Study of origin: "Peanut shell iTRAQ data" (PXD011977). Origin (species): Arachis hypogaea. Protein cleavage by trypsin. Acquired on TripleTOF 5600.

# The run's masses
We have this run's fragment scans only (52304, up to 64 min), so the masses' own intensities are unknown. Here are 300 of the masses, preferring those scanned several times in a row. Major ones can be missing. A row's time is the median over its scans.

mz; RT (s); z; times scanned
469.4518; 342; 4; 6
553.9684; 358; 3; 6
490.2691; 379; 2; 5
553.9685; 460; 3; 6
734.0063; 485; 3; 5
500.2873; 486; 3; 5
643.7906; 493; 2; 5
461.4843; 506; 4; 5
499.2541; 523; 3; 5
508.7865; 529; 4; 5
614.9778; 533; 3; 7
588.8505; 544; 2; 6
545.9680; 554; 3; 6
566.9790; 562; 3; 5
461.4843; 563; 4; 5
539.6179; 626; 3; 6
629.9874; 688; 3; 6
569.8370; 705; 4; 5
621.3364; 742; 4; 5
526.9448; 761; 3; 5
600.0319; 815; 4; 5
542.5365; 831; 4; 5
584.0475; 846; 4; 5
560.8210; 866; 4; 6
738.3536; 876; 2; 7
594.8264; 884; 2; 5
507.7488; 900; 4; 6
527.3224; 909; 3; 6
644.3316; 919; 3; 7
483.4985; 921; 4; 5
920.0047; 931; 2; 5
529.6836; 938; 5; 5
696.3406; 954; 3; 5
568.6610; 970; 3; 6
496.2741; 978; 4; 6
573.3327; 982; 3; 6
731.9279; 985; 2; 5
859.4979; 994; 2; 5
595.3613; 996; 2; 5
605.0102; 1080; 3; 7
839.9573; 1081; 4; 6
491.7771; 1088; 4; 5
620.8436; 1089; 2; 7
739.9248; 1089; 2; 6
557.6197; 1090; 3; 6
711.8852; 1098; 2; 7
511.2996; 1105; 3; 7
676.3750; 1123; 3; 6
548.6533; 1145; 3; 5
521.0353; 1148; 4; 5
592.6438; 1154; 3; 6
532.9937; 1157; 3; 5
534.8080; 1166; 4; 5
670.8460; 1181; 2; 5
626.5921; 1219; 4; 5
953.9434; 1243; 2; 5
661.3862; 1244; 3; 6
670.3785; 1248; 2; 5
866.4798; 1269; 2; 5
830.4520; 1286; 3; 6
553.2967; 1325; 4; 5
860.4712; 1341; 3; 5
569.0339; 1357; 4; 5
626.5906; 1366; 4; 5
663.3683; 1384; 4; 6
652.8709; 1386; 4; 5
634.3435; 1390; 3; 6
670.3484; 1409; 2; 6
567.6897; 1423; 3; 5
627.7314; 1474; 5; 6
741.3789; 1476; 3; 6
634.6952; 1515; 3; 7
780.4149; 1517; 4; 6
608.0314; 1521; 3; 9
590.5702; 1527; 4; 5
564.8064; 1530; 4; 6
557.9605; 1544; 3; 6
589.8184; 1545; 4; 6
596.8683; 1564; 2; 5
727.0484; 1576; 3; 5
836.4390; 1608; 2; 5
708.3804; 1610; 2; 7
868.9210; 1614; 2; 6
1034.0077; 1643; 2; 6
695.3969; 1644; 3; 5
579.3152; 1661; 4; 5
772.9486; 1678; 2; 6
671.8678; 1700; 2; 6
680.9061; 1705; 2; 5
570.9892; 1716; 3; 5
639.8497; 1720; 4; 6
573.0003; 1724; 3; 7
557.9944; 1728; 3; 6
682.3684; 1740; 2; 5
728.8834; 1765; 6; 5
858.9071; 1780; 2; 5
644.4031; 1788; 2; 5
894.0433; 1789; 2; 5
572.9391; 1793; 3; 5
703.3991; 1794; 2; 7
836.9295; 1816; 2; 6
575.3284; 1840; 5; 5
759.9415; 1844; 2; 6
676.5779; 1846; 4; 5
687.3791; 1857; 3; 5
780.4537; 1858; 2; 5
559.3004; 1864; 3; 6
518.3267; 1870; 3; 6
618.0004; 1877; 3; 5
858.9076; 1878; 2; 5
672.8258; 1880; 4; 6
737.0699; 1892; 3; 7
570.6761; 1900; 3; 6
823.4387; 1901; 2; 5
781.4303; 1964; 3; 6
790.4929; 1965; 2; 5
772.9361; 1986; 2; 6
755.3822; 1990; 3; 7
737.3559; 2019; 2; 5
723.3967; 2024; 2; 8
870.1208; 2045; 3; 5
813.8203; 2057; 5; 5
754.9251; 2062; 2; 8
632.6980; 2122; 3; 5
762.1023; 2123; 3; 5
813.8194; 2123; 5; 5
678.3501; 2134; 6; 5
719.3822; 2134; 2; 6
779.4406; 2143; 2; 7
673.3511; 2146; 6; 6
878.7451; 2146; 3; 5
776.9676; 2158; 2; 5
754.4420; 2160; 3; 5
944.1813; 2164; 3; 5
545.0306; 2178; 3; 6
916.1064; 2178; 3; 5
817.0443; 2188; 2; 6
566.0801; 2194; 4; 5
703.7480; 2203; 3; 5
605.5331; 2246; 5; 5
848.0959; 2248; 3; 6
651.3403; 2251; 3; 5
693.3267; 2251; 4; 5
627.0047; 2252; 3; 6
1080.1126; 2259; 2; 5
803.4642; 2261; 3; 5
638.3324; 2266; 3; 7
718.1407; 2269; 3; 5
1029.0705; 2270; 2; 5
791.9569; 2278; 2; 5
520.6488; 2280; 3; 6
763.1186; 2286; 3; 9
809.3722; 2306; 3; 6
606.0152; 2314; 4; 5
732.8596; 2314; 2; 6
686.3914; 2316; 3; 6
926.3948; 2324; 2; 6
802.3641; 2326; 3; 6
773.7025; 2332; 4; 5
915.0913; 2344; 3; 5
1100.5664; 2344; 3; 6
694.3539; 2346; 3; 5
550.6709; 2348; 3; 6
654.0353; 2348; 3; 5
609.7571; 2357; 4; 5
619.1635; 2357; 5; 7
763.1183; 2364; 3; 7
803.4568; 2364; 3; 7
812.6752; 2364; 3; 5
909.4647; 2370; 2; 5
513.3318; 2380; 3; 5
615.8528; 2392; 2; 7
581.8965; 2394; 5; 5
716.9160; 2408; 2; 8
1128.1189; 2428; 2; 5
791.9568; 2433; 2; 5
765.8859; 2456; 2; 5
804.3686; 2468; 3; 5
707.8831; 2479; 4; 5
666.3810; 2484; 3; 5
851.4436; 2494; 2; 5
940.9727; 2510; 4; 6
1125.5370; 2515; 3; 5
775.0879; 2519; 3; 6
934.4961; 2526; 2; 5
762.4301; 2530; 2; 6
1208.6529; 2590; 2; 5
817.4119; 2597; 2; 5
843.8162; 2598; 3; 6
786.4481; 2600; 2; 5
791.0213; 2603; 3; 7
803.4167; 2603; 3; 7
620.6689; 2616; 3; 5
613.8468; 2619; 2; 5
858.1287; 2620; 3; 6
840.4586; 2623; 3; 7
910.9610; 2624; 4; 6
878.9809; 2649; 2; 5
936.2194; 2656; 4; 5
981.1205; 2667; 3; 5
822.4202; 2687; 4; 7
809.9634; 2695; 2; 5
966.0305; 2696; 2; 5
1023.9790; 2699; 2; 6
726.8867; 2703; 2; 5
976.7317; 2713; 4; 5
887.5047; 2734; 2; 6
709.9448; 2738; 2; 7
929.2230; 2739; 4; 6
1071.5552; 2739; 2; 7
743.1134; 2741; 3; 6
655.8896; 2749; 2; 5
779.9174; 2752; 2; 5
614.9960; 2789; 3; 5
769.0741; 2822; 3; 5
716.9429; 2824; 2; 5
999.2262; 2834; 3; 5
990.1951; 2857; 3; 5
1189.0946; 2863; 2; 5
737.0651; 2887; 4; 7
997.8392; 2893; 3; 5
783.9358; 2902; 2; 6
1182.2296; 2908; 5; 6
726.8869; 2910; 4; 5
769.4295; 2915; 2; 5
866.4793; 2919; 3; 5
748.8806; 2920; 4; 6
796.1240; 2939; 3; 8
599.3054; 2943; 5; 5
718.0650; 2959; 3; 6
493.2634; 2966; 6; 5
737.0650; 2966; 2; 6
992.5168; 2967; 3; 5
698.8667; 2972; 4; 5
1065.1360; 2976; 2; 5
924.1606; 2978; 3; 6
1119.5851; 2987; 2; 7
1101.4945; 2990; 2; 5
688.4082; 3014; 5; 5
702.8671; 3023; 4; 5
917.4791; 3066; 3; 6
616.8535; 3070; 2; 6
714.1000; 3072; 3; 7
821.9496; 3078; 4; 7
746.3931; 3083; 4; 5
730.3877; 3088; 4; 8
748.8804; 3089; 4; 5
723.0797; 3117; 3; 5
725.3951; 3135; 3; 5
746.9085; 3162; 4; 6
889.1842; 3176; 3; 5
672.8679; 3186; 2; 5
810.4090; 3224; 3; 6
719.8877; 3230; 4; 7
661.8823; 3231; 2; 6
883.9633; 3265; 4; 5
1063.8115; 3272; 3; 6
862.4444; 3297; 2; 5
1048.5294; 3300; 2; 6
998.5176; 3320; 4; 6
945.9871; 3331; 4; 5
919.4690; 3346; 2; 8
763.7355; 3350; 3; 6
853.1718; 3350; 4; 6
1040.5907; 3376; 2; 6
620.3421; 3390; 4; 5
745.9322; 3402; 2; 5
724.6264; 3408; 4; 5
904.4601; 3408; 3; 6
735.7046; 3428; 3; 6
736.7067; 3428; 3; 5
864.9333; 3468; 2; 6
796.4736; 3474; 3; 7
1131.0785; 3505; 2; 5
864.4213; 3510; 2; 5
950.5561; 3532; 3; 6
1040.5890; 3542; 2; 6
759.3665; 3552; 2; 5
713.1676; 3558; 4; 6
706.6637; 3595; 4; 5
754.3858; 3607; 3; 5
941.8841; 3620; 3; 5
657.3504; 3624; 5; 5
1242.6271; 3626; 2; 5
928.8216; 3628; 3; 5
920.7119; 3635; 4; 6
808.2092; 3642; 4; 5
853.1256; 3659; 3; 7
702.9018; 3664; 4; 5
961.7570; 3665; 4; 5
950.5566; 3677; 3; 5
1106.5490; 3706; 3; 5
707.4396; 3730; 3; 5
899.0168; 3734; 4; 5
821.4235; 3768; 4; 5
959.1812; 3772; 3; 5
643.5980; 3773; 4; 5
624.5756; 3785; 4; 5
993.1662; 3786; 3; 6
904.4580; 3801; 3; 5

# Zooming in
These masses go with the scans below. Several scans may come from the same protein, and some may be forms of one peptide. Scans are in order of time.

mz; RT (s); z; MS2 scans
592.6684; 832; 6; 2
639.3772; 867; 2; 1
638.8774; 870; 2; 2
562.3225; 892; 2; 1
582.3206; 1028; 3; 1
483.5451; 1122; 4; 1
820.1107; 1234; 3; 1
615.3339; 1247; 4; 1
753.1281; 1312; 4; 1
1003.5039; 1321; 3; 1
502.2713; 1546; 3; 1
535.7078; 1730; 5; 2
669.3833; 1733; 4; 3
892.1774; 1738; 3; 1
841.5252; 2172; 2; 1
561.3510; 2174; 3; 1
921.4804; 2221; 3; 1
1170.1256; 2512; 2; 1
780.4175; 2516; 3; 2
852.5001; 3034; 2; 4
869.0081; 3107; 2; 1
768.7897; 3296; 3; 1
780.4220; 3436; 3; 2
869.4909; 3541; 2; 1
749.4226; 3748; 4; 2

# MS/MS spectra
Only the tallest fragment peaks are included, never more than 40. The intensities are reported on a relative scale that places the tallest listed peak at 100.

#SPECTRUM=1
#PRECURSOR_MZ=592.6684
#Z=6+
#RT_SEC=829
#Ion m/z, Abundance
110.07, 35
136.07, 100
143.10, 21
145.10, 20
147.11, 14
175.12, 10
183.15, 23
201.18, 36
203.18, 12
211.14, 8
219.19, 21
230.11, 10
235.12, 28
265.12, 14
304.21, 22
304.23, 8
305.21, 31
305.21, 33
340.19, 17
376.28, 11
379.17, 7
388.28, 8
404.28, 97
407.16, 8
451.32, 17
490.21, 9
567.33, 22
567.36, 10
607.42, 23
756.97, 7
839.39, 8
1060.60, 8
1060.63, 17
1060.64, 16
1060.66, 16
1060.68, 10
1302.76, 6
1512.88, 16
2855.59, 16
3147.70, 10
Labelled peaks: y1 +R at 175.12, y2 +K[+304.2054] at 607.42, y2++ at 304.21, y6 at 1060.64, y8 +EL at 1302.76, y20 at 2855.59, y22 +YE at 3147.70, b1 +[+304.2054]-V at 404.28, a1 at 376.28, PI-CO internal at 183.15, PI internal at 211.14, HP internal at 235.12, GPDH internal at 407.16, Imm-H at 110.07, Imm-Y at 136.07, cleaved tag at 305.21
Likeliest peptide: [+304.2054]-VYEGPDHPHAAQK[+304.2054]PIELPIQDK[+304.2054]R (probable, 90%)
From: Large ribosomal subunit protein uL13c (Ahy_B09g095475, A0A444XEX7)

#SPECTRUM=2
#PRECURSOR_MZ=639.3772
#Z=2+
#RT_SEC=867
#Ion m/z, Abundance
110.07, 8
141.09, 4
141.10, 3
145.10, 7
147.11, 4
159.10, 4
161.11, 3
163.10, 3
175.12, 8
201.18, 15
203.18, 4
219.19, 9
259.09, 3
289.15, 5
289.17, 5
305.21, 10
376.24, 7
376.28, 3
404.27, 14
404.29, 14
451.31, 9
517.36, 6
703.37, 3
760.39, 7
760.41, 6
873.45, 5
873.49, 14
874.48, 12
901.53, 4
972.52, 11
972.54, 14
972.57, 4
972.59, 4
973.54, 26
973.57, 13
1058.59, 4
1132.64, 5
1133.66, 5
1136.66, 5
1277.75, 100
Labelled peaks: y1 +R at 175.12, y2 +N at 289.15, y7 at 760.39, b1 +[+304.2054]-V at 404.27, b2 +I at 517.36, a1 at 376.28, cleaved tag at 305.21
Likeliest peptide: [+304.2054]-VITIAGENR selected as M+1 (uncertain, 55%); another sequence or form (uncertain, 45%)
From: Uncharacterized protein (Ahy_B06g081539, A0A444YLF8), if the peptide is right

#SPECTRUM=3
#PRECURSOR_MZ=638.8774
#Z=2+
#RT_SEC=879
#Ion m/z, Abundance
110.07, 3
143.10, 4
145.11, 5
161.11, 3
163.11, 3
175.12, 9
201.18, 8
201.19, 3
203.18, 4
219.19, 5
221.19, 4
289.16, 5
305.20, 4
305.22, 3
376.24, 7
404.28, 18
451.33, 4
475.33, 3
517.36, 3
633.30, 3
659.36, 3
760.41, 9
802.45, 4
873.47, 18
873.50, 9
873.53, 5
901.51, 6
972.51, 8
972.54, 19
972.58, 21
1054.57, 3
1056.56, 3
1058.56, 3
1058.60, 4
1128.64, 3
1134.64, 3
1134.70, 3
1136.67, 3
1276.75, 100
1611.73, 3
Labelled peaks: y1 +R at 175.12, y2 +N at 289.16, y6 at 659.36, y7 +T at 760.41, y8 +I at 873.47, b1 +[+304.2054]-V at 404.28, b2 +I at 517.36
Likeliest peptide: [+304.2054]-VITIAGENR (secure, 99%)
From: Uncharacterized protein (Ahy_B06g081539, A0A444YLF8)

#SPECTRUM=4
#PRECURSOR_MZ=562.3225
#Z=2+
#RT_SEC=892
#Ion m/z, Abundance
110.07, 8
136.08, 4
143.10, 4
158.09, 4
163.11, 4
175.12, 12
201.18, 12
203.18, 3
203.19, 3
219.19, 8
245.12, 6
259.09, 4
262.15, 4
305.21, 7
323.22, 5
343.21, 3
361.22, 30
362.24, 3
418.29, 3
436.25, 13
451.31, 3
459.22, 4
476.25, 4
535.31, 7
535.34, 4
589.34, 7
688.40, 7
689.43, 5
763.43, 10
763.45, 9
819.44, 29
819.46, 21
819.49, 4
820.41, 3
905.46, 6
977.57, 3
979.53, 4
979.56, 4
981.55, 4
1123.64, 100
Labelled peaks: y1 +R at 175.12, y2 +S at 262.15, y3 +V at 361.22, y4 +D at 476.25, y5 +I at 589.34, y6 +V at 688.40, b1 +[+304.2054]-M at 436.25, b2 +V at 535.31, b4 +ID at 763.43, y1-NH3 at 158.09, y2-NH3 at 245.12, y3-H2O at 343.21, y4-NH3 at 459.22, cleaved tag at 305.21
Likeliest peptide: [+304.2054]-MVIDVSR (probable, 85%); [+304.2054]-MLVDVSR (outside chance, 10%)
Different peptides fit this precursor.
From: PABS domain-containing protein (Ahy_A08g038052, A0A445BSI1)

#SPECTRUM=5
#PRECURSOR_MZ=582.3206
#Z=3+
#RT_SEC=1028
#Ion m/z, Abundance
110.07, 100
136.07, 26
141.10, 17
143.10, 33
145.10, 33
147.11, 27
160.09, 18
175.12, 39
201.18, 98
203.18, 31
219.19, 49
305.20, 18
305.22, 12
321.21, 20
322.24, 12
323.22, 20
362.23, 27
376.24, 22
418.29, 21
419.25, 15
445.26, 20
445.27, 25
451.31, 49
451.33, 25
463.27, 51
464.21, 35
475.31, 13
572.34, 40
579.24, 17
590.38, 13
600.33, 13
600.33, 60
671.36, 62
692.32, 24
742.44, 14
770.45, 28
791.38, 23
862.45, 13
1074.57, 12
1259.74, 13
Labelled peaks: y1 +R at 175.12, y4 +SSD at 464.21, y5 +D at 579.24, y6 +I at 692.32, y7 +V at 791.38, y10 +VIA at 1074.57, b1 +[+304.2054]-G at 362.23, b2 +T at 463.27, b3 +H at 600.33, b5 +AV at 770.45, b2-H2O at 445.27, a3 at 572.34, Imm-H at 110.07
Likeliest peptide: [+304.2054]-GTHAVIAVIDSSDR (secure, 99%)
From: ADP-ribosylation factor-like protein (Ahy_A09g043549, A0A445BIK0)

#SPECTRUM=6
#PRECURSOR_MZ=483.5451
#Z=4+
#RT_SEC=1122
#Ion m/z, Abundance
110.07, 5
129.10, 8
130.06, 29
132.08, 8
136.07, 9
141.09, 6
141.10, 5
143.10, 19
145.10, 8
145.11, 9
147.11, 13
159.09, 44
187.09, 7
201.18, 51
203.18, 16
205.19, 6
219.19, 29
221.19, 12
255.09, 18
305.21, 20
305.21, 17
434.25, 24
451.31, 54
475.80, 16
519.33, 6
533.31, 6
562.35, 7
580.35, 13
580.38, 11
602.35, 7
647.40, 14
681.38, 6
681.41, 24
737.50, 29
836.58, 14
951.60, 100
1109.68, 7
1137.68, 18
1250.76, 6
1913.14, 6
Labelled peaks: y1 +K[+304.2054] at 451.31, y2 +E at 580.35, y3 +T at 681.41, b1 +[+304.2054]-K[+304.2054] at 737.50, b2 +V at 836.58, b3 +D at 951.60, b4 +W at 1137.68, b5 +L at 1250.76, a4 at 1109.68, Imm-W at 159.09, cleaved tag at 305.21
Likeliest peptide: [+304.2054]-K[+304.2054]VDWLTEK[+304.2054] (secure, 99%)
From: RNA helicase (Ahy_A03g010384, A0A445DMJ3)

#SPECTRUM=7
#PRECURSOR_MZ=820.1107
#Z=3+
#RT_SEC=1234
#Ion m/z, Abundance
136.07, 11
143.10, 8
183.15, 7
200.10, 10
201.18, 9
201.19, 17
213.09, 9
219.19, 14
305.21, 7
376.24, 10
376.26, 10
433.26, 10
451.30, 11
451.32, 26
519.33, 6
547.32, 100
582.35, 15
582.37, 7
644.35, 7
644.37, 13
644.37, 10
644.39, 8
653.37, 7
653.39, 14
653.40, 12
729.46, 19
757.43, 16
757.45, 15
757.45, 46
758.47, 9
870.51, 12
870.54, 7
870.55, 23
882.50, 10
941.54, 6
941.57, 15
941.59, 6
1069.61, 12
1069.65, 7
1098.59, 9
Labelled peaks: y1 +K[+304.2054] at 451.32, y2 +M at 582.35, y3 +A at 653.40, y5 +TQ at 882.50, y7 +SE at 1098.59, b1 +[+304.2054]-A at 376.26, b2 +G at 433.26, b3 +N at 547.32, b4 +P at 644.37, b5 +I at 757.45, b6 +L at 870.54, b7 +A at 941.57, b8 +Q at 1069.65, a3 at 519.33, AQ internal at 200.10, Imm-Y at 136.07, cleaved tag at 305.21
Likeliest peptide: [+304.2054]-AGNPILAQQYSETQAMK[+304.2054] (secure, 99%)
From: Subtilisin-like protease (Ahy_A04g020354, A0A445DHJ8)

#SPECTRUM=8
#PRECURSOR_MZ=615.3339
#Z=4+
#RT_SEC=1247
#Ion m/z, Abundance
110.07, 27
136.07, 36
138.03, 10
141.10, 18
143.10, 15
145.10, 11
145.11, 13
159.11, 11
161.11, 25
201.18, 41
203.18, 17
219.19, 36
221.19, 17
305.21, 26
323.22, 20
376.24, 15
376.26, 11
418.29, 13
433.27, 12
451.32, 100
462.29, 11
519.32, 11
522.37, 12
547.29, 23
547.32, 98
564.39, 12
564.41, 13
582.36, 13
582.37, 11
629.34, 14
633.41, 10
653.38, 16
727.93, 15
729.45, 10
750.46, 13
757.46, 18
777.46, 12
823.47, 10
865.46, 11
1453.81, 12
The same neutral mass as scan 7, at another charge and at about the same time. Recurring here: that scan's b1, b2, b3, b5, y1 and y2.
Labelled peaks: y1 +K[+304.2054] at 451.32, y2 +M at 582.36, b1 +[+304.2054]-A at 376.26, b2 +G at 433.27, b3 +N at 547.32, b5 +PI at 757.46, y5-NH3 at 865.46, a3 at 519.32, Imm-Y at 136.07
Likeliest peptide: [+304.2054]-AGNPILAQQYSETQAMK[+304.2054] (probable, 90%)
From: Subtilisin-like protease (Ahy_A04g020354, A0A445DHJ8)

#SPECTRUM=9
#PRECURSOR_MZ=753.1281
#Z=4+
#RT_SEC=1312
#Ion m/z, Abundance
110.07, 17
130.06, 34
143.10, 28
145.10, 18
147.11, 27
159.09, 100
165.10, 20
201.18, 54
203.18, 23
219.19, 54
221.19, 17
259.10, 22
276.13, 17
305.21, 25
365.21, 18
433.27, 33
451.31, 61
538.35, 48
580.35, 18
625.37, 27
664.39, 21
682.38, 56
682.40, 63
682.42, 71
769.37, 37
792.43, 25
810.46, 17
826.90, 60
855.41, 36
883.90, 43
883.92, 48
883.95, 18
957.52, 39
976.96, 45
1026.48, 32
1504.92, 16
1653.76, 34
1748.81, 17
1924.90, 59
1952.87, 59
Labelled peaks: y1 +K[+304.2054] at 451.31, y2 +S at 538.35, y3 +S at 625.37, y4 +G at 682.40, y5 +Q at 810.46, y6 +F at 957.52, b2 +[+304.2054]-GA at 433.27, b12++ at 769.37, b13++ +N[+0.9840] at 826.90, b14++ +G at 855.41, b15++ +G at 883.92, b16 +W at 1952.87, b16++ at 976.96, b17++ +V at 1026.48, y4-H2O at 664.39, y5-H2O at 792.43, b15-H2O at 1748.81, a16 at 1924.90, FQ internal at 276.13, Imm-W at 159.09, cleaved tag at 305.21
Likeliest peptide: [+304.2054]-GAQSRPEFGTSDN[+0.9840]GGWVFQGSSK[+304.2054] selected as M+1 (probable, 90%)
From: Uric acid degradation bifunctional protein TTL (DS421_19g643820, A0A6B9V524)

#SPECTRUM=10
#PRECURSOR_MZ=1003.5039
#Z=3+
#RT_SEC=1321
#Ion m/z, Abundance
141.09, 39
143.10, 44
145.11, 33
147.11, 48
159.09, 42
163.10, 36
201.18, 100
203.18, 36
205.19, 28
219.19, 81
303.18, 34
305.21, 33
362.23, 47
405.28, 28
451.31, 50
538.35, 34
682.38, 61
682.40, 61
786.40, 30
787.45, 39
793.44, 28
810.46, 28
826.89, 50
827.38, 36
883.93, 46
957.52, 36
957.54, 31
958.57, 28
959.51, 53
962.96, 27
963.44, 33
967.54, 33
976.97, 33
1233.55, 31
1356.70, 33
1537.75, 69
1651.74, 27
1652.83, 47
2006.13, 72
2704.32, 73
Labelled peaks: y2 +SK[+304.2054] at 538.35, y4 +GS at 682.40, y5 +Q at 810.46, y6 +F at 957.54, y10 at 1356.70, b1 +[+304.2054]-G at 362.23, b12 at 1537.75, b13++ +N[+0.9840] at 826.89, b15++ +GG at 883.93, b16++ +W at 976.97, y5-NH3 at 793.44, b5-NH3 at 787.45, a2 at 405.28, Imm-W at 159.09, cleaved tag at 305.21
Likeliest peptide: [+304.2054]-GAQSRPEFGTSDN[+0.9840]GGWVFQGSSK[+304.2054] (probable, 85%); another sequence or form (outside chance, 15%)
From: Uric acid degradation bifunctional protein TTL (DS421_19g643820, A0A6B9V524)

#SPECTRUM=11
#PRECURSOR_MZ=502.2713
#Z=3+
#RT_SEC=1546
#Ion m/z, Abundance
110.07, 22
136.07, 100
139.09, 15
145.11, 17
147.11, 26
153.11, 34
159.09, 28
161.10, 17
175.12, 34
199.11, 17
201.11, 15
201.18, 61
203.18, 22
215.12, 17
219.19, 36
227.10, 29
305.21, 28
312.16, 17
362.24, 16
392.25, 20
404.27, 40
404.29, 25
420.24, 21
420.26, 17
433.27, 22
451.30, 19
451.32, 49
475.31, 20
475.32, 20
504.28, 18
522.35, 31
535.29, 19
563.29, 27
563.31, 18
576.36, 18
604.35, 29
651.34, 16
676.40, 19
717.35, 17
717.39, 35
Labelled peaks: y1 +R at 175.12, y4 +EVT at 504.28, y5 +F at 651.34, b1 +[+304.2054]-S at 392.25, b3 +AI at 576.36, Imm-Y at 136.07, cleaved tag at 305.21
Likeliest peptide: [+304.2054]-SAIDYFEVTR (probable, 95%)
From: Omega-hydroxypalmitate O-feruloyl transferase (Ahy_B08g089022, A0A444XWG1)

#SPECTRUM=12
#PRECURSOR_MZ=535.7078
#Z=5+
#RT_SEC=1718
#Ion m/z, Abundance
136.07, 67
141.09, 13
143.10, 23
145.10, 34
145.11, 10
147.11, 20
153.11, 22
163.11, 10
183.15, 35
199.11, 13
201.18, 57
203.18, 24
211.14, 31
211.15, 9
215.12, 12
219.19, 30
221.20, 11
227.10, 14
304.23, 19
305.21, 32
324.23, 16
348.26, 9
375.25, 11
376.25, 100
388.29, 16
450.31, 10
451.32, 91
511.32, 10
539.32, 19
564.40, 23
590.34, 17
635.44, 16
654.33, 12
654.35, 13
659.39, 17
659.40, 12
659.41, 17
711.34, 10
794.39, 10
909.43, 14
Labelled peaks: y1 +K[+304.2054] at 451.32, y2 +I at 564.40, y3 +A at 635.44, b1 +[+304.2054]-A at 376.25, b3 +YD at 654.33, b5-H2O at 794.39, b6-H2O at 909.43, PL-CO internal at 183.15, PE-CO internal at 199.11, PL internal at 211.14, PE internal at 227.10, PLL internal at 324.23, PEK[+304.2054] internal at 659.40, Imm-Y at 136.07
Likeliest peptide: [+304.2054]-AYDGTDPEK[+304.2054]PLLMAIK[+304.2054] (probable, 90%)
From: DNA mismatch repair protein MSH3 (Ahy_A09g042475, A0A445BG06)

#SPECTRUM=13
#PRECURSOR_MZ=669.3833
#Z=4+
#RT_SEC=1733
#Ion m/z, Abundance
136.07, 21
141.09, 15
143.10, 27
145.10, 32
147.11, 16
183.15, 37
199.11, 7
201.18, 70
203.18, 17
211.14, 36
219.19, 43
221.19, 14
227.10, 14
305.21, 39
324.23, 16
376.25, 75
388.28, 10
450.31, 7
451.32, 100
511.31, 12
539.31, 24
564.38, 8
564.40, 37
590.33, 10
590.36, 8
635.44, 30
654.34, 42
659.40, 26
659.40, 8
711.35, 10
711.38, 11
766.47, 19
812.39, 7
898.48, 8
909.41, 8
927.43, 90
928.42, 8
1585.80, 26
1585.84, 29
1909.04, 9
Same neutral mass as scan 12, at another charge and at about the same time. Shared peaks include scan 12's b1, b3, y1, y2 and y3.
Labelled peaks: y1 +K[+304.2054] at 451.32, y2 +I at 564.40, y3 +A at 635.44, y4 +M at 766.47, b1 +[+304.2054]-A at 376.25, b2 +Y at 539.31, b3 +D at 654.34, b4 +G at 711.35, b6 +TD at 927.43, b9 +PEK[+304.2054] at 1585.84, b11++ +PL at 898.48, b12 +L at 1909.04, b6-H2O at 909.41, a2 at 511.31, PL-CO internal at 183.15, PE-CO internal at 199.11, PL internal at 211.14, PE internal at 227.10, PLL internal at 324.23, PEK[+304.2054] internal at 659.40, Imm-Y at 136.07, cleaved tag at 305.21
Likeliest peptide: [+304.2054]-AYDGTDPEK[+304.2054]PLLMAIK[+304.2054] (secure, 99%)
From: DNA mismatch repair protein MSH3 (Ahy_A09g042475, A0A445BG06)

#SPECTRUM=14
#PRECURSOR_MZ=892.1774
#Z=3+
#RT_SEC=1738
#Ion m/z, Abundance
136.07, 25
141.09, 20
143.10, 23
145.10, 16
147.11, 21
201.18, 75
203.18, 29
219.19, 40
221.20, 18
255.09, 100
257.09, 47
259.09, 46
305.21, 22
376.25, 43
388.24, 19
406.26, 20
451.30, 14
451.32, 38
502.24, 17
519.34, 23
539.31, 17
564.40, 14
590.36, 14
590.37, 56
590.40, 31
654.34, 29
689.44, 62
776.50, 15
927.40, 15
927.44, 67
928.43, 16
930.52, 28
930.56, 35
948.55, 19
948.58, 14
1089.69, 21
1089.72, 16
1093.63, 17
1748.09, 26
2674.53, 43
Same neutral mass as scan 13, at another charge and at about the same time. Shared peaks include scan 13's b1, b2, b3, b6, y1 and y2.
Labelled peaks: y1 +K[+304.2054] at 451.32, y2 +I at 564.40, y7 at 1089.69, y10 +PEK[+304.2054] at 1748.09, b1 +[+304.2054]-A at 376.25, b2 +Y at 539.31, b3 +D at 654.34, b6 +GTD at 927.44, Imm-Y at 136.07
Likeliest peptide: [+304.2054]-AYDGTDPEK[+304.2054]PLLMAIK[+304.2054] (probable, 90%)
From: DNA mismatch repair protein MSH3 (Ahy_A09g042475, A0A445BG06)

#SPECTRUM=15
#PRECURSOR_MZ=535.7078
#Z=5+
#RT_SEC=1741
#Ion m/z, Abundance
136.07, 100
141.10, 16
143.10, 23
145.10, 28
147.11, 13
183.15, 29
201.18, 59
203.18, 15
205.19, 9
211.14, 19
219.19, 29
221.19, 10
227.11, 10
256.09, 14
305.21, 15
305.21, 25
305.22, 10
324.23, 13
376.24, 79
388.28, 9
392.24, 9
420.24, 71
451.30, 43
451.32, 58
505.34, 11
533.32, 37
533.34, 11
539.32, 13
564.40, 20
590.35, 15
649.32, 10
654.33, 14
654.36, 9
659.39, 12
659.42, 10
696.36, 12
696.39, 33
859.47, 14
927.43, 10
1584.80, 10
The same precursor as scan 12 and at about the same time. The peaks in common include that scan's b1, b3, y1 and y2.
Labelled peaks: y1 +K[+304.2054] at 451.32, y2 +I at 564.40, b1 +[+304.2054]-A at 376.24, b2 +Y at 539.32, b3 +D at 654.33, b6 +GTD at 927.43, Imm-Y at 136.07
Likeliest peptide: [+304.2054]-AYDGTDPEK[+304.2054]PLLMAIK[+304.2054] (probable, 90%)
From: DNA mismatch repair protein MSH3 (Ahy_A09g042475, A0A445BG06)

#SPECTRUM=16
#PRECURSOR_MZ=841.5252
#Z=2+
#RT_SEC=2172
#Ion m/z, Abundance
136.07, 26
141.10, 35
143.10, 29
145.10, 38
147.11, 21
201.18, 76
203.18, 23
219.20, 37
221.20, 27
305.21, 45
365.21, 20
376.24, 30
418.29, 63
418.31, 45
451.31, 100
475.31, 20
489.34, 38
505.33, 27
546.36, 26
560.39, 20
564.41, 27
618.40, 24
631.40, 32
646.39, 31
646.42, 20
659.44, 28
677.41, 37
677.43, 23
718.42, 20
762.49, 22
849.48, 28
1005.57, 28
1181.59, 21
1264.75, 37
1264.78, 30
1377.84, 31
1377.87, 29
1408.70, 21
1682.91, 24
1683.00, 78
Labelled peaks: y1 +K[+304.2054] at 451.31, y10 at 1264.75, b1 +[+304.2054]-L at 418.29, b2 +A at 489.34, b4 +AA at 631.40, b6 +SM at 849.48, b8 +VG at 1005.57, cleaved tag at 305.21
Likeliest peptide: [+304.2054]-LAAASMVGILK[+304.2054] (secure, 98%)
From: Phosphotransferase (Ahy_B05g074721, A0A444YZK1)

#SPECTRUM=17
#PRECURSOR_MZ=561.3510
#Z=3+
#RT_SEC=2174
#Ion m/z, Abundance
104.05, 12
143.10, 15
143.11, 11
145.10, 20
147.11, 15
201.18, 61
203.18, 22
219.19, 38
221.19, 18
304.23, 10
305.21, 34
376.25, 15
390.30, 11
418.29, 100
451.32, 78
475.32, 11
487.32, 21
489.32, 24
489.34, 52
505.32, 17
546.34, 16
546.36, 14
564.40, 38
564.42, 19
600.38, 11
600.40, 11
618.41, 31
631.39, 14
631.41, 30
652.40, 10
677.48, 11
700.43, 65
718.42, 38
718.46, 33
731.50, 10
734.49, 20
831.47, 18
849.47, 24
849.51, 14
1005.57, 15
Same neutral mass as scan 16, in a different charge state and at about the same time. The peaks in common include scan 16's b1, b2, b4, b6, b8 and y1.
Labelled peaks: y1 +K[+304.2054] at 451.32, y2 +L at 564.40, y3 +I at 677.48, y4 +G at 734.49, b1 +[+304.2054]-L at 418.29, b2 +A at 489.34, b4 +AA at 631.41, b5 +S at 718.42, b6 +M at 849.47, b8 +VG at 1005.57, b5-H2O at 700.43, b6-H2O at 831.47, a1 at 390.30, Imm-M at 104.05, cleaved tag at 305.21
Likeliest peptide: [+304.2054]-LAAASMVGILK[+304.2054] (secure, 99%)
From: Phosphotransferase (Ahy_B05g074721, A0A444YZK1)

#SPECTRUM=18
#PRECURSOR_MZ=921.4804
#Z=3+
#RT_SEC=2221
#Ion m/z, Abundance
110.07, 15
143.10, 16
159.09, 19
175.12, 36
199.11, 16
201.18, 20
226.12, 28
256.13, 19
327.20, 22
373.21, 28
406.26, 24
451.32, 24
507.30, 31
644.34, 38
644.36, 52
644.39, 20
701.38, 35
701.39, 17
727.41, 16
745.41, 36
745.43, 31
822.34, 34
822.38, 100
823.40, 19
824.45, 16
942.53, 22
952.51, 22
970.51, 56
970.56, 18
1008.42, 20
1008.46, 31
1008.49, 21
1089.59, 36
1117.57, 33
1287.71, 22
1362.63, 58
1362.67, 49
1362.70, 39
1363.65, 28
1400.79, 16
Labelled peaks: y1 +R at 175.12, y8 at 822.38, y9 +W at 1008.46, y13 at 1362.63, b1 +[+304.2054]-T at 406.26, b2 +T at 507.30, b3 +H at 644.36, b4 +T at 745.41, b4++ at 373.21, b6 +PQ at 970.51, b9 +FLG at 1287.71, b10 +L at 1400.79, b4-H2O at 727.41, b5-H2O at 824.45, b6-H2O at 952.51, b18-H2O++ at 1089.59, a6 at 942.53, TP internal at 199.11, PQ internal at 226.12, Imm-H at 110.07, Imm-W at 159.09
Likeliest peptide: [+304.2054]-TTHTPQFLGLPTGVWPTGGGYDR (probable, 90%)
From: Subtilisin-like protease (Ahy_A04g020354, A0A445DHJ8)

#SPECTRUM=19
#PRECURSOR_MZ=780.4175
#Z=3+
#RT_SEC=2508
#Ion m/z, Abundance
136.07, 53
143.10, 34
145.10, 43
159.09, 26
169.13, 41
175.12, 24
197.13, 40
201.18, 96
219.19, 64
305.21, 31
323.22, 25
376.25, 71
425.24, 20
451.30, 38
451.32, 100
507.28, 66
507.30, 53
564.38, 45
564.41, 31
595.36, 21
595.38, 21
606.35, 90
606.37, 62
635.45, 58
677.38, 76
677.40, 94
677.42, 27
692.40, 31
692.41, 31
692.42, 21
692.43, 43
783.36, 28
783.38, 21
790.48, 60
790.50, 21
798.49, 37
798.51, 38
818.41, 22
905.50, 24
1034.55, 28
Labelled peaks: y1 +K[+304.2054] at 451.32, y2 +L at 564.41, y3 +A at 635.45, y4 +Y at 798.51, b1 +[+304.2054]-A at 376.25, b2 +M at 507.30, b3 +V at 606.35, b4 +A at 677.40, b5 +I at 790.48, b6 +D at 905.50, b7 +E at 1034.55, Imm-Y at 136.07
Likeliest peptide: [+304.2054]-AMVAIDESEGSFYALK[+304.2054] (secure, 99%)
From: UspA domain-containing protein (Ahy_A02g005845, A0A445E857)

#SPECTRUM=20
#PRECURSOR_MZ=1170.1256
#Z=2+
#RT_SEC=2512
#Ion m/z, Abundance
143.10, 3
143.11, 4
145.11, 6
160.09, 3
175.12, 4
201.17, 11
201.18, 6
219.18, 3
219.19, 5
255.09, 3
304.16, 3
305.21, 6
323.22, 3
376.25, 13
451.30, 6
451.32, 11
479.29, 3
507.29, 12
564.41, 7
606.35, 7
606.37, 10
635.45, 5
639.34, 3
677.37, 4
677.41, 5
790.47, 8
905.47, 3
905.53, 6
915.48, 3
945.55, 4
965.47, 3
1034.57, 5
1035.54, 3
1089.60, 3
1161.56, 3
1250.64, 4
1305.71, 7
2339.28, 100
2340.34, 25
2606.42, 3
The same neutral mass as scan 19, in a different charge state and at about the same time. The peaks in common include scan 19's b1, b2, b3, b5, b7, y1, y2 and y3.
Labelled peaks: y1 +K[+304.2054] at 451.32, y2 +L at 564.41, y3 +A at 635.45, y5 +FY at 945.55, y7 +GS at 1089.60, y9 +SE at 1305.71, b1 +[+304.2054]-A at 376.25, b2 +M at 507.29, b3 +V at 606.35, b5 +AI at 790.47, b7 +DE at 1034.57, b9 +SE at 1250.64, a2 at 479.29, cleaved tag at 305.21
Likeliest peptide: [+304.2054]-AMVAIDESEGSFYALK[+304.2054] (secure, 99%)
From: UspA domain-containing protein (Ahy_A02g005845, A0A445E857)

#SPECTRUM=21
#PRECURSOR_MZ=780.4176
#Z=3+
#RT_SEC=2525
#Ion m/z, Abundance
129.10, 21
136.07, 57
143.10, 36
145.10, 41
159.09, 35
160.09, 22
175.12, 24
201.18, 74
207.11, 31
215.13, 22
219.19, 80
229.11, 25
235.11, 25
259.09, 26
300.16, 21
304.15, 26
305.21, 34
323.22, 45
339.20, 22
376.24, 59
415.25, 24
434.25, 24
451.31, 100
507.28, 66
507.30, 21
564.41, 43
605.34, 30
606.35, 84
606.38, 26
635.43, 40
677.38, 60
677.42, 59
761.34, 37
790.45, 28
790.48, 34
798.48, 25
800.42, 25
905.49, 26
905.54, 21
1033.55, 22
The same precursor as scan 19 and at about the same time. The peaks in common include scan 19's b1, b2, b3, b5, b6, y1 and y2.
Labelled peaks: y1 +K[+304.2054] at 451.31, y2 +L at 564.41, y3 +A at 635.43, y4 +Y at 798.48, b1 +[+304.2054]-A at 376.24, b2 +M at 507.28, b3 +V at 606.35, b4 +A at 677.38, b5 +I at 790.48, b6 +D at 905.49, Imm-Y at 136.07, cleaved tag at 305.21
Likeliest peptide: [+304.2054]-AMVAIDESEGSFYALK[+304.2054] (secure, 99%)
From: UspA domain-containing protein (Ahy_A02g005845, A0A445E857)

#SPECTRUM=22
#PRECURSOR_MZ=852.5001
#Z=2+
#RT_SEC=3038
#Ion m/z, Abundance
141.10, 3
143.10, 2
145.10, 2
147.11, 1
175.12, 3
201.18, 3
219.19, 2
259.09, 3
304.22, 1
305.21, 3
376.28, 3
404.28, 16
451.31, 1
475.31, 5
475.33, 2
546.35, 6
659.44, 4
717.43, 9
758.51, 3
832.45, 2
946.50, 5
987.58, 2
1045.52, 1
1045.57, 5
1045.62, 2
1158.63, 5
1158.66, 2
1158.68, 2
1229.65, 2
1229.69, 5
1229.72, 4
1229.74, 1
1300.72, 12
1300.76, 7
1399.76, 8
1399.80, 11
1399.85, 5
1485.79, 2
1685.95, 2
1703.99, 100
Labelled peaks: y1 +R at 175.12, y7 at 717.43, y8 +D at 832.45, y9 +N at 946.50, y10 +V at 1045.57, y11 +L at 1158.66, y12 +A at 1229.69, y13 +A at 1300.72, b1 +[+304.2054]-V at 404.28, b2 +A at 475.31, b3 +A at 546.35, b4 +L at 659.44, b5 +V at 758.51, b7 +ND at 987.58, a1 at 376.28, precursor at 1703.99, cleaved tag at 305.21
Likeliest peptide: [+304.2054]-VAALVNDTVGTLAR (secure, 99%)
From: Phosphotransferase (Ahy_B05g074721, A0A444YZK1)

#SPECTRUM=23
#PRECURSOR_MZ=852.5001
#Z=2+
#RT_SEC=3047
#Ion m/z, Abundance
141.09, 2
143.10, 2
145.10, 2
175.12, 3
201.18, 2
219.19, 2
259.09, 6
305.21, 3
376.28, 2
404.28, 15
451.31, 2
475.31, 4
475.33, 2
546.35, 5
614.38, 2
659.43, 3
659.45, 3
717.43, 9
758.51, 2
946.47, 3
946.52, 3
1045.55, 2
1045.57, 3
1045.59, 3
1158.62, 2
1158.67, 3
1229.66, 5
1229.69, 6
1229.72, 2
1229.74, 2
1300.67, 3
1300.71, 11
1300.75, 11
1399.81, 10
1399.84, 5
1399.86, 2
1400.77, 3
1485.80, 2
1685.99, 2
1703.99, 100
Same precursor as scan 22 and at about the same time. Recurring here: scan 22's b4, b5, y1, y7, y10, y11, y12 and y13.
Labelled peaks: y1 +R at 175.12, y7 at 717.43, y9 +ND at 946.47, y10 +V at 1045.55, y11 +L at 1158.67, y12 +A at 1229.69, y13 +A at 1300.71, b1 +[+304.2054]-V at 404.28, b2 +A at 475.31, b3 +A at 546.35, b4 +L at 659.43, b5 +V at 758.51, a1 at 376.28, precursor at 1703.99
Likeliest peptide: [+304.2054]-VAALVNDTVGTLAR (secure, 99%)
From: Phosphotransferase (Ahy_B05g074721, A0A444YZK1)

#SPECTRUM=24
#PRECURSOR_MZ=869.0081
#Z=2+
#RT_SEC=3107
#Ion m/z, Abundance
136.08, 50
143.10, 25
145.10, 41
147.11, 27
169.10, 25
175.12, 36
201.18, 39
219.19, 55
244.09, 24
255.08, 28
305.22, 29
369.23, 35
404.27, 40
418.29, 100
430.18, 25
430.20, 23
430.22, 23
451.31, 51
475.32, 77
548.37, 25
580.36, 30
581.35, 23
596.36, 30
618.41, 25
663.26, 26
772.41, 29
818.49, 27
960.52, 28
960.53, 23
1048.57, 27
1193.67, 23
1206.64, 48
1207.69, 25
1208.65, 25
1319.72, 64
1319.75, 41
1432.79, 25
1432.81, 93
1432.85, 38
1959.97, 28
Labelled peaks: y1 +R at 175.12, y9 at 1048.57, y11 +SA at 1206.64, y12 +L at 1319.72, b1 +[+304.2054]-L at 418.29, b3 +LS at 618.41, b5 +AE at 818.49
Likeliest peptide: [+304.2054]-LLSAEQSLLVFGR (probable, 90%)
From: glutamine--fructose-6-phosphate transaminase (isomerizing) (Ahy_A04g018020, A0A445DCM2)

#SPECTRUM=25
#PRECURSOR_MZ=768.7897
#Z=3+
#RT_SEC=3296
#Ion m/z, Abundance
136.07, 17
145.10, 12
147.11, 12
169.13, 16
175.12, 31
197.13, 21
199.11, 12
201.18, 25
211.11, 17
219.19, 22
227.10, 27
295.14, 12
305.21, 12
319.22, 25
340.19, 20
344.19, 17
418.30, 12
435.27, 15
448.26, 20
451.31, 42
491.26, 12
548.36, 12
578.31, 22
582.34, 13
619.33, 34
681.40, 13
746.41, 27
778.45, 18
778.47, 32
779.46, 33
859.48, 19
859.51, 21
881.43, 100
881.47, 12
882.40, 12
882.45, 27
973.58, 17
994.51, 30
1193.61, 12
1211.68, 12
Labelled peaks: no assignments
Likeliest peptide: no reliable match

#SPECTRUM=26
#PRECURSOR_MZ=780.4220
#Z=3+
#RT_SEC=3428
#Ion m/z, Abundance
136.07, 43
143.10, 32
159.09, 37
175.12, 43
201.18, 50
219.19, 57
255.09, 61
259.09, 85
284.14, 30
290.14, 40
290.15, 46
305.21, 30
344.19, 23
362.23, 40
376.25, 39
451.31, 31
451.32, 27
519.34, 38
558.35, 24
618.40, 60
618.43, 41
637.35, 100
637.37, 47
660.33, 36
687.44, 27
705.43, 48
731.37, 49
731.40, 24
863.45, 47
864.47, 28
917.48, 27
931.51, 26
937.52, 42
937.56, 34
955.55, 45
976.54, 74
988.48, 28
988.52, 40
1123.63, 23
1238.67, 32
Labelled peaks: y1 +R at 175.12, y2 +D at 290.15, y6 at 660.33, y7 +A at 731.37, y9 +SV at 917.48, y10 +A at 988.52, b2 +[+304.2054]-TL at 519.34, b4 +VS at 705.43, b6 +YS at 955.55, b8 +PW at 1238.67, b4-H2O at 687.44, b6-H2O at 937.52, Imm-Y at 136.07, Imm-W at 159.09, cleaved tag at 305.21
Likeliest peptide: [+304.2054]-TLVSYSPWIASVAAAIDDR (secure, 99%)
From: Subtilisin-like protease (Ahy_A04g020354, A0A445DHJ8)

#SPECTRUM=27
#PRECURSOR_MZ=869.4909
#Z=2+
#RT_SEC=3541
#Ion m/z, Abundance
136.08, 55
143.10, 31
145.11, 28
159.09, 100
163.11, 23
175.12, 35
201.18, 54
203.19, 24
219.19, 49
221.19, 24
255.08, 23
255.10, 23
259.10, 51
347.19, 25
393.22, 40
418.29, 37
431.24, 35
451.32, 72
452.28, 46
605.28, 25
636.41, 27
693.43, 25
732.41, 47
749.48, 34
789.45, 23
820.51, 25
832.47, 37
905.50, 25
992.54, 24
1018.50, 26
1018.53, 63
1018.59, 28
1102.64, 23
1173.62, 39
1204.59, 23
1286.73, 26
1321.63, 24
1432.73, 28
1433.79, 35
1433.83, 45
Labelled peaks: y1 +R at 175.12, y3 +FA at 393.22, y11 at 1173.62, y12 +I at 1286.73, b1 +[+304.2054]-F at 452.28, b3 +IA at 636.41, b4 +L at 749.48, b5 +A at 820.51
Likeliest peptide: [+304.2054]-FIALAEAIPDFAR (secure, 99%)
From: NPH3 domain-containing protein (Ahy_A03g011165, A0A445DPU8)

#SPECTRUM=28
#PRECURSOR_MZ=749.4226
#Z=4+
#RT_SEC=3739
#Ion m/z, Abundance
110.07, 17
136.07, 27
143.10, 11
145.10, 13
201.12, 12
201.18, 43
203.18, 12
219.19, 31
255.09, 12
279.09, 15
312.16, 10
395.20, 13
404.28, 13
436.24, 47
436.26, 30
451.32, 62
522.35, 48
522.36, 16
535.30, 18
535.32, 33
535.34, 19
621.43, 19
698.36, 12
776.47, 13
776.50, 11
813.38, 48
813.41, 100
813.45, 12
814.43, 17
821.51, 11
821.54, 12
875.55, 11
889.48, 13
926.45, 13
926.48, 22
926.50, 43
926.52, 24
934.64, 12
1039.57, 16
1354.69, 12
Labelled peaks: y1 +K[+304.2054] at 451.32, y2 +A at 522.35, y3 +V at 621.43, y5 +SI at 821.54, y6 +I at 934.64, b1 +[+304.2054]-M at 436.26, b2 +V at 535.32, b4 +YD at 813.41, b5 +L at 926.50, b6 +L at 1039.57, b9 +ADE at 1354.69, IS internal at 201.12, SGLH internal at 395.20, Imm-H at 110.07, Imm-Y at 136.07
Likeliest peptide: [+304.2054]-MVYDLLADELQSGLHAISIVAK[+304.2054] (secure, 99%)
From: BolA-like protein (Ahy_A05g023597, A0A445D3W4)

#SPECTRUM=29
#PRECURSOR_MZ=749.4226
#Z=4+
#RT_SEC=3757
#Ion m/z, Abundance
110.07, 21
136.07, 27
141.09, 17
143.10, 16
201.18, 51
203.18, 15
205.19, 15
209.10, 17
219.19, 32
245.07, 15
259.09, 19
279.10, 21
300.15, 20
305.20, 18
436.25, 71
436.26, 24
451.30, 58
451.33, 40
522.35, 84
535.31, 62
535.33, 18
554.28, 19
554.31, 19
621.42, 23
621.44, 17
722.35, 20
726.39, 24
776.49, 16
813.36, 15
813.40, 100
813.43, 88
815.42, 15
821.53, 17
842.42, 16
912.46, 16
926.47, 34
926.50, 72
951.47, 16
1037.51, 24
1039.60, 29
Same precursor as scan 28 and at about the same time. Shared peaks include that scan's b1, b2, b4, b5, y1, y2, y3 and y5.
Labelled peaks: y1 +K[+304.2054] at 451.33, y2 +A at 522.35, y3 +V at 621.42, y5 +SI at 821.53, b1 +[+304.2054]-M at 436.25, b2 +V at 535.31, b4 +YD at 813.40, b5 +L at 926.50, b6 +L at 1039.60, HA internal at 209.10, DE internal at 245.07, YD internal at 279.10, LAD internal at 300.15, Imm-H at 110.07, Imm-Y at 136.07
Likeliest peptide: [+304.2054]-MVYDLLADELQSGLHAISIVAK[+304.2054] (probable, 90%)
From: BolA-like protein (Ahy_A05g023597, A0A445D3W4)

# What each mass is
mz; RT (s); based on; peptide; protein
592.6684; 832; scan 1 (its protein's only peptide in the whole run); [+304.2054]-VYEGPDHPHAAQK[+304.2054]PIELPIQDK[+304.2054]R; Large ribosomal subunit protein uL13c (A0A444XEX7) (rests on one peptide)
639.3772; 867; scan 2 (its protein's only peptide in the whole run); [+304.2054]-VITIAGENR selected as M+1 (uncertain); Uncharacterized protein (A0A444YLF8), if the peptide is right (rests on one peptide)
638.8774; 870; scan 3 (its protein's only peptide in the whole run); [+304.2054]-VITIAGENR; Uncharacterized protein (A0A444YLF8) (rests on one peptide)
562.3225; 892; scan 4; [+304.2054]-MVIDVSR; PABS domain-containing protein (A0A445BSI1)
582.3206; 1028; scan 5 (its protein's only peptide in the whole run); [+304.2054]-GTHAVIAVIDSSDR; ADP-ribosylation factor-like protein (A0A445BIK0) (rests on one peptide)
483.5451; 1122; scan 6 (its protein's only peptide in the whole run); [+304.2054]-K[+304.2054]VDWLTEK[+304.2054]; RNA helicase (A0A445DMJ3) (rests on one peptide)
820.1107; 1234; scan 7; [+304.2054]-AGNPILAQQYSETQAMK[+304.2054]; Subtilisin-like protease (A0A445DHJ8)
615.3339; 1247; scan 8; [+304.2054]-AGNPILAQQYSETQAMK[+304.2054]; Subtilisin-like protease (A0A445DHJ8)
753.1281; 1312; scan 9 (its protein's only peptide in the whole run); [+304.2054]-GAQSRPEFGTSDN[+0.9840]GGWVFQGSSK[+304.2054] selected as M+1; Uric acid degradation bifunctional protein TTL (A0A6B9V524) (rests on one peptide)
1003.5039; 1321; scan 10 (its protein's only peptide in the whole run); [+304.2054]-GAQSRPEFGTSDN[+0.9840]GGWVFQGSSK[+304.2054]; Uric acid degradation bifunctional protein TTL (A0A6B9V524) (rests on one peptide)
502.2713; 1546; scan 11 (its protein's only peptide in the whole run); [+304.2054]-SAIDYFEVTR; Omega-hydroxypalmitate O-feruloyl transferase (A0A444XWG1) (rests on one peptide)
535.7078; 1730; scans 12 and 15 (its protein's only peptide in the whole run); [+304.2054]-AYDGTDPEK[+304.2054]PLLMAIK[+304.2054]; DNA mismatch repair protein MSH3 (A0A445BG06) (rests on one peptide)
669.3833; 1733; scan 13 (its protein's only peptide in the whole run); [+304.2054]-AYDGTDPEK[+304.2054]PLLMAIK[+304.2054]; DNA mismatch repair protein MSH3 (A0A445BG06) (rests on one peptide)
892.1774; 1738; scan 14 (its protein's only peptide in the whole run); [+304.2054]-AYDGTDPEK[+304.2054]PLLMAIK[+304.2054]; DNA mismatch repair protein MSH3 (A0A445BG06) (rests on one peptide)
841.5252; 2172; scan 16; [+304.2054]-LAAASMVGILK[+304.2054]; Phosphotransferase (A0A444YZK1)
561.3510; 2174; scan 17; [+304.2054]-LAAASMVGILK[+304.2054]; Phosphotransferase (A0A444YZK1)
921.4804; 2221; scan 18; [+304.2054]-TTHTPQFLGLPTGVWPTGGGYDR; Subtilisin-like protease (A0A445DHJ8)
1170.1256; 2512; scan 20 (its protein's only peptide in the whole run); [+304.2054]-AMVAIDESEGSFYALK[+304.2054]; UspA domain-containing protein (A0A445E857) (rests on one peptide)
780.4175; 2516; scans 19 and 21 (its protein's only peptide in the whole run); [+304.2054]-AMVAIDESEGSFYALK[+304.2054]; UspA domain-containing protein (A0A445E857) (rests on one peptide)
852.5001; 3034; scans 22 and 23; [+304.2054]-VAALVNDTVGTLAR; Phosphotransferase (A0A444YZK1)
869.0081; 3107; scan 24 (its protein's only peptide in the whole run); [+304.2054]-LLSAEQSLLVFGR; glutamine--fructose-6-phosphate transaminase (isomerizing) (A0A445DCM2) (rests on one peptide)
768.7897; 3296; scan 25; not assigned; -
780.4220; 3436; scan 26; [+304.2054]-TLVSYSPWIASVAAAIDDR; Subtilisin-like protease (A0A445DHJ8)
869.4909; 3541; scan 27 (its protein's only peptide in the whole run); [+304.2054]-FIALAEAIPDFAR; NPH3 domain-containing protein (A0A445DPU8) (rests on one peptide)
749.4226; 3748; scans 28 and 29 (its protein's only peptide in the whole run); [+304.2054]-MVYDLLADELQSGLHAISIVAK[+304.2054]; BolA-like protein (A0A445D3W4) (rests on one peptide)

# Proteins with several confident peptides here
- Scans 7, 8, 18 and 26: 3 peptides of Subtilisin-like protease (Ahy_A04g020354, A0A445DHJ8). These scans cover residues 132-154, 424-442 and 710-726 of its 890 residues.
- Scans 16, 17, 22 and 23: 2 peptides of Phosphotransferase (Ahy_B05g074721, A0A444YZK1). These scans cover residues 222-235 and 407-417 of its 496 residues.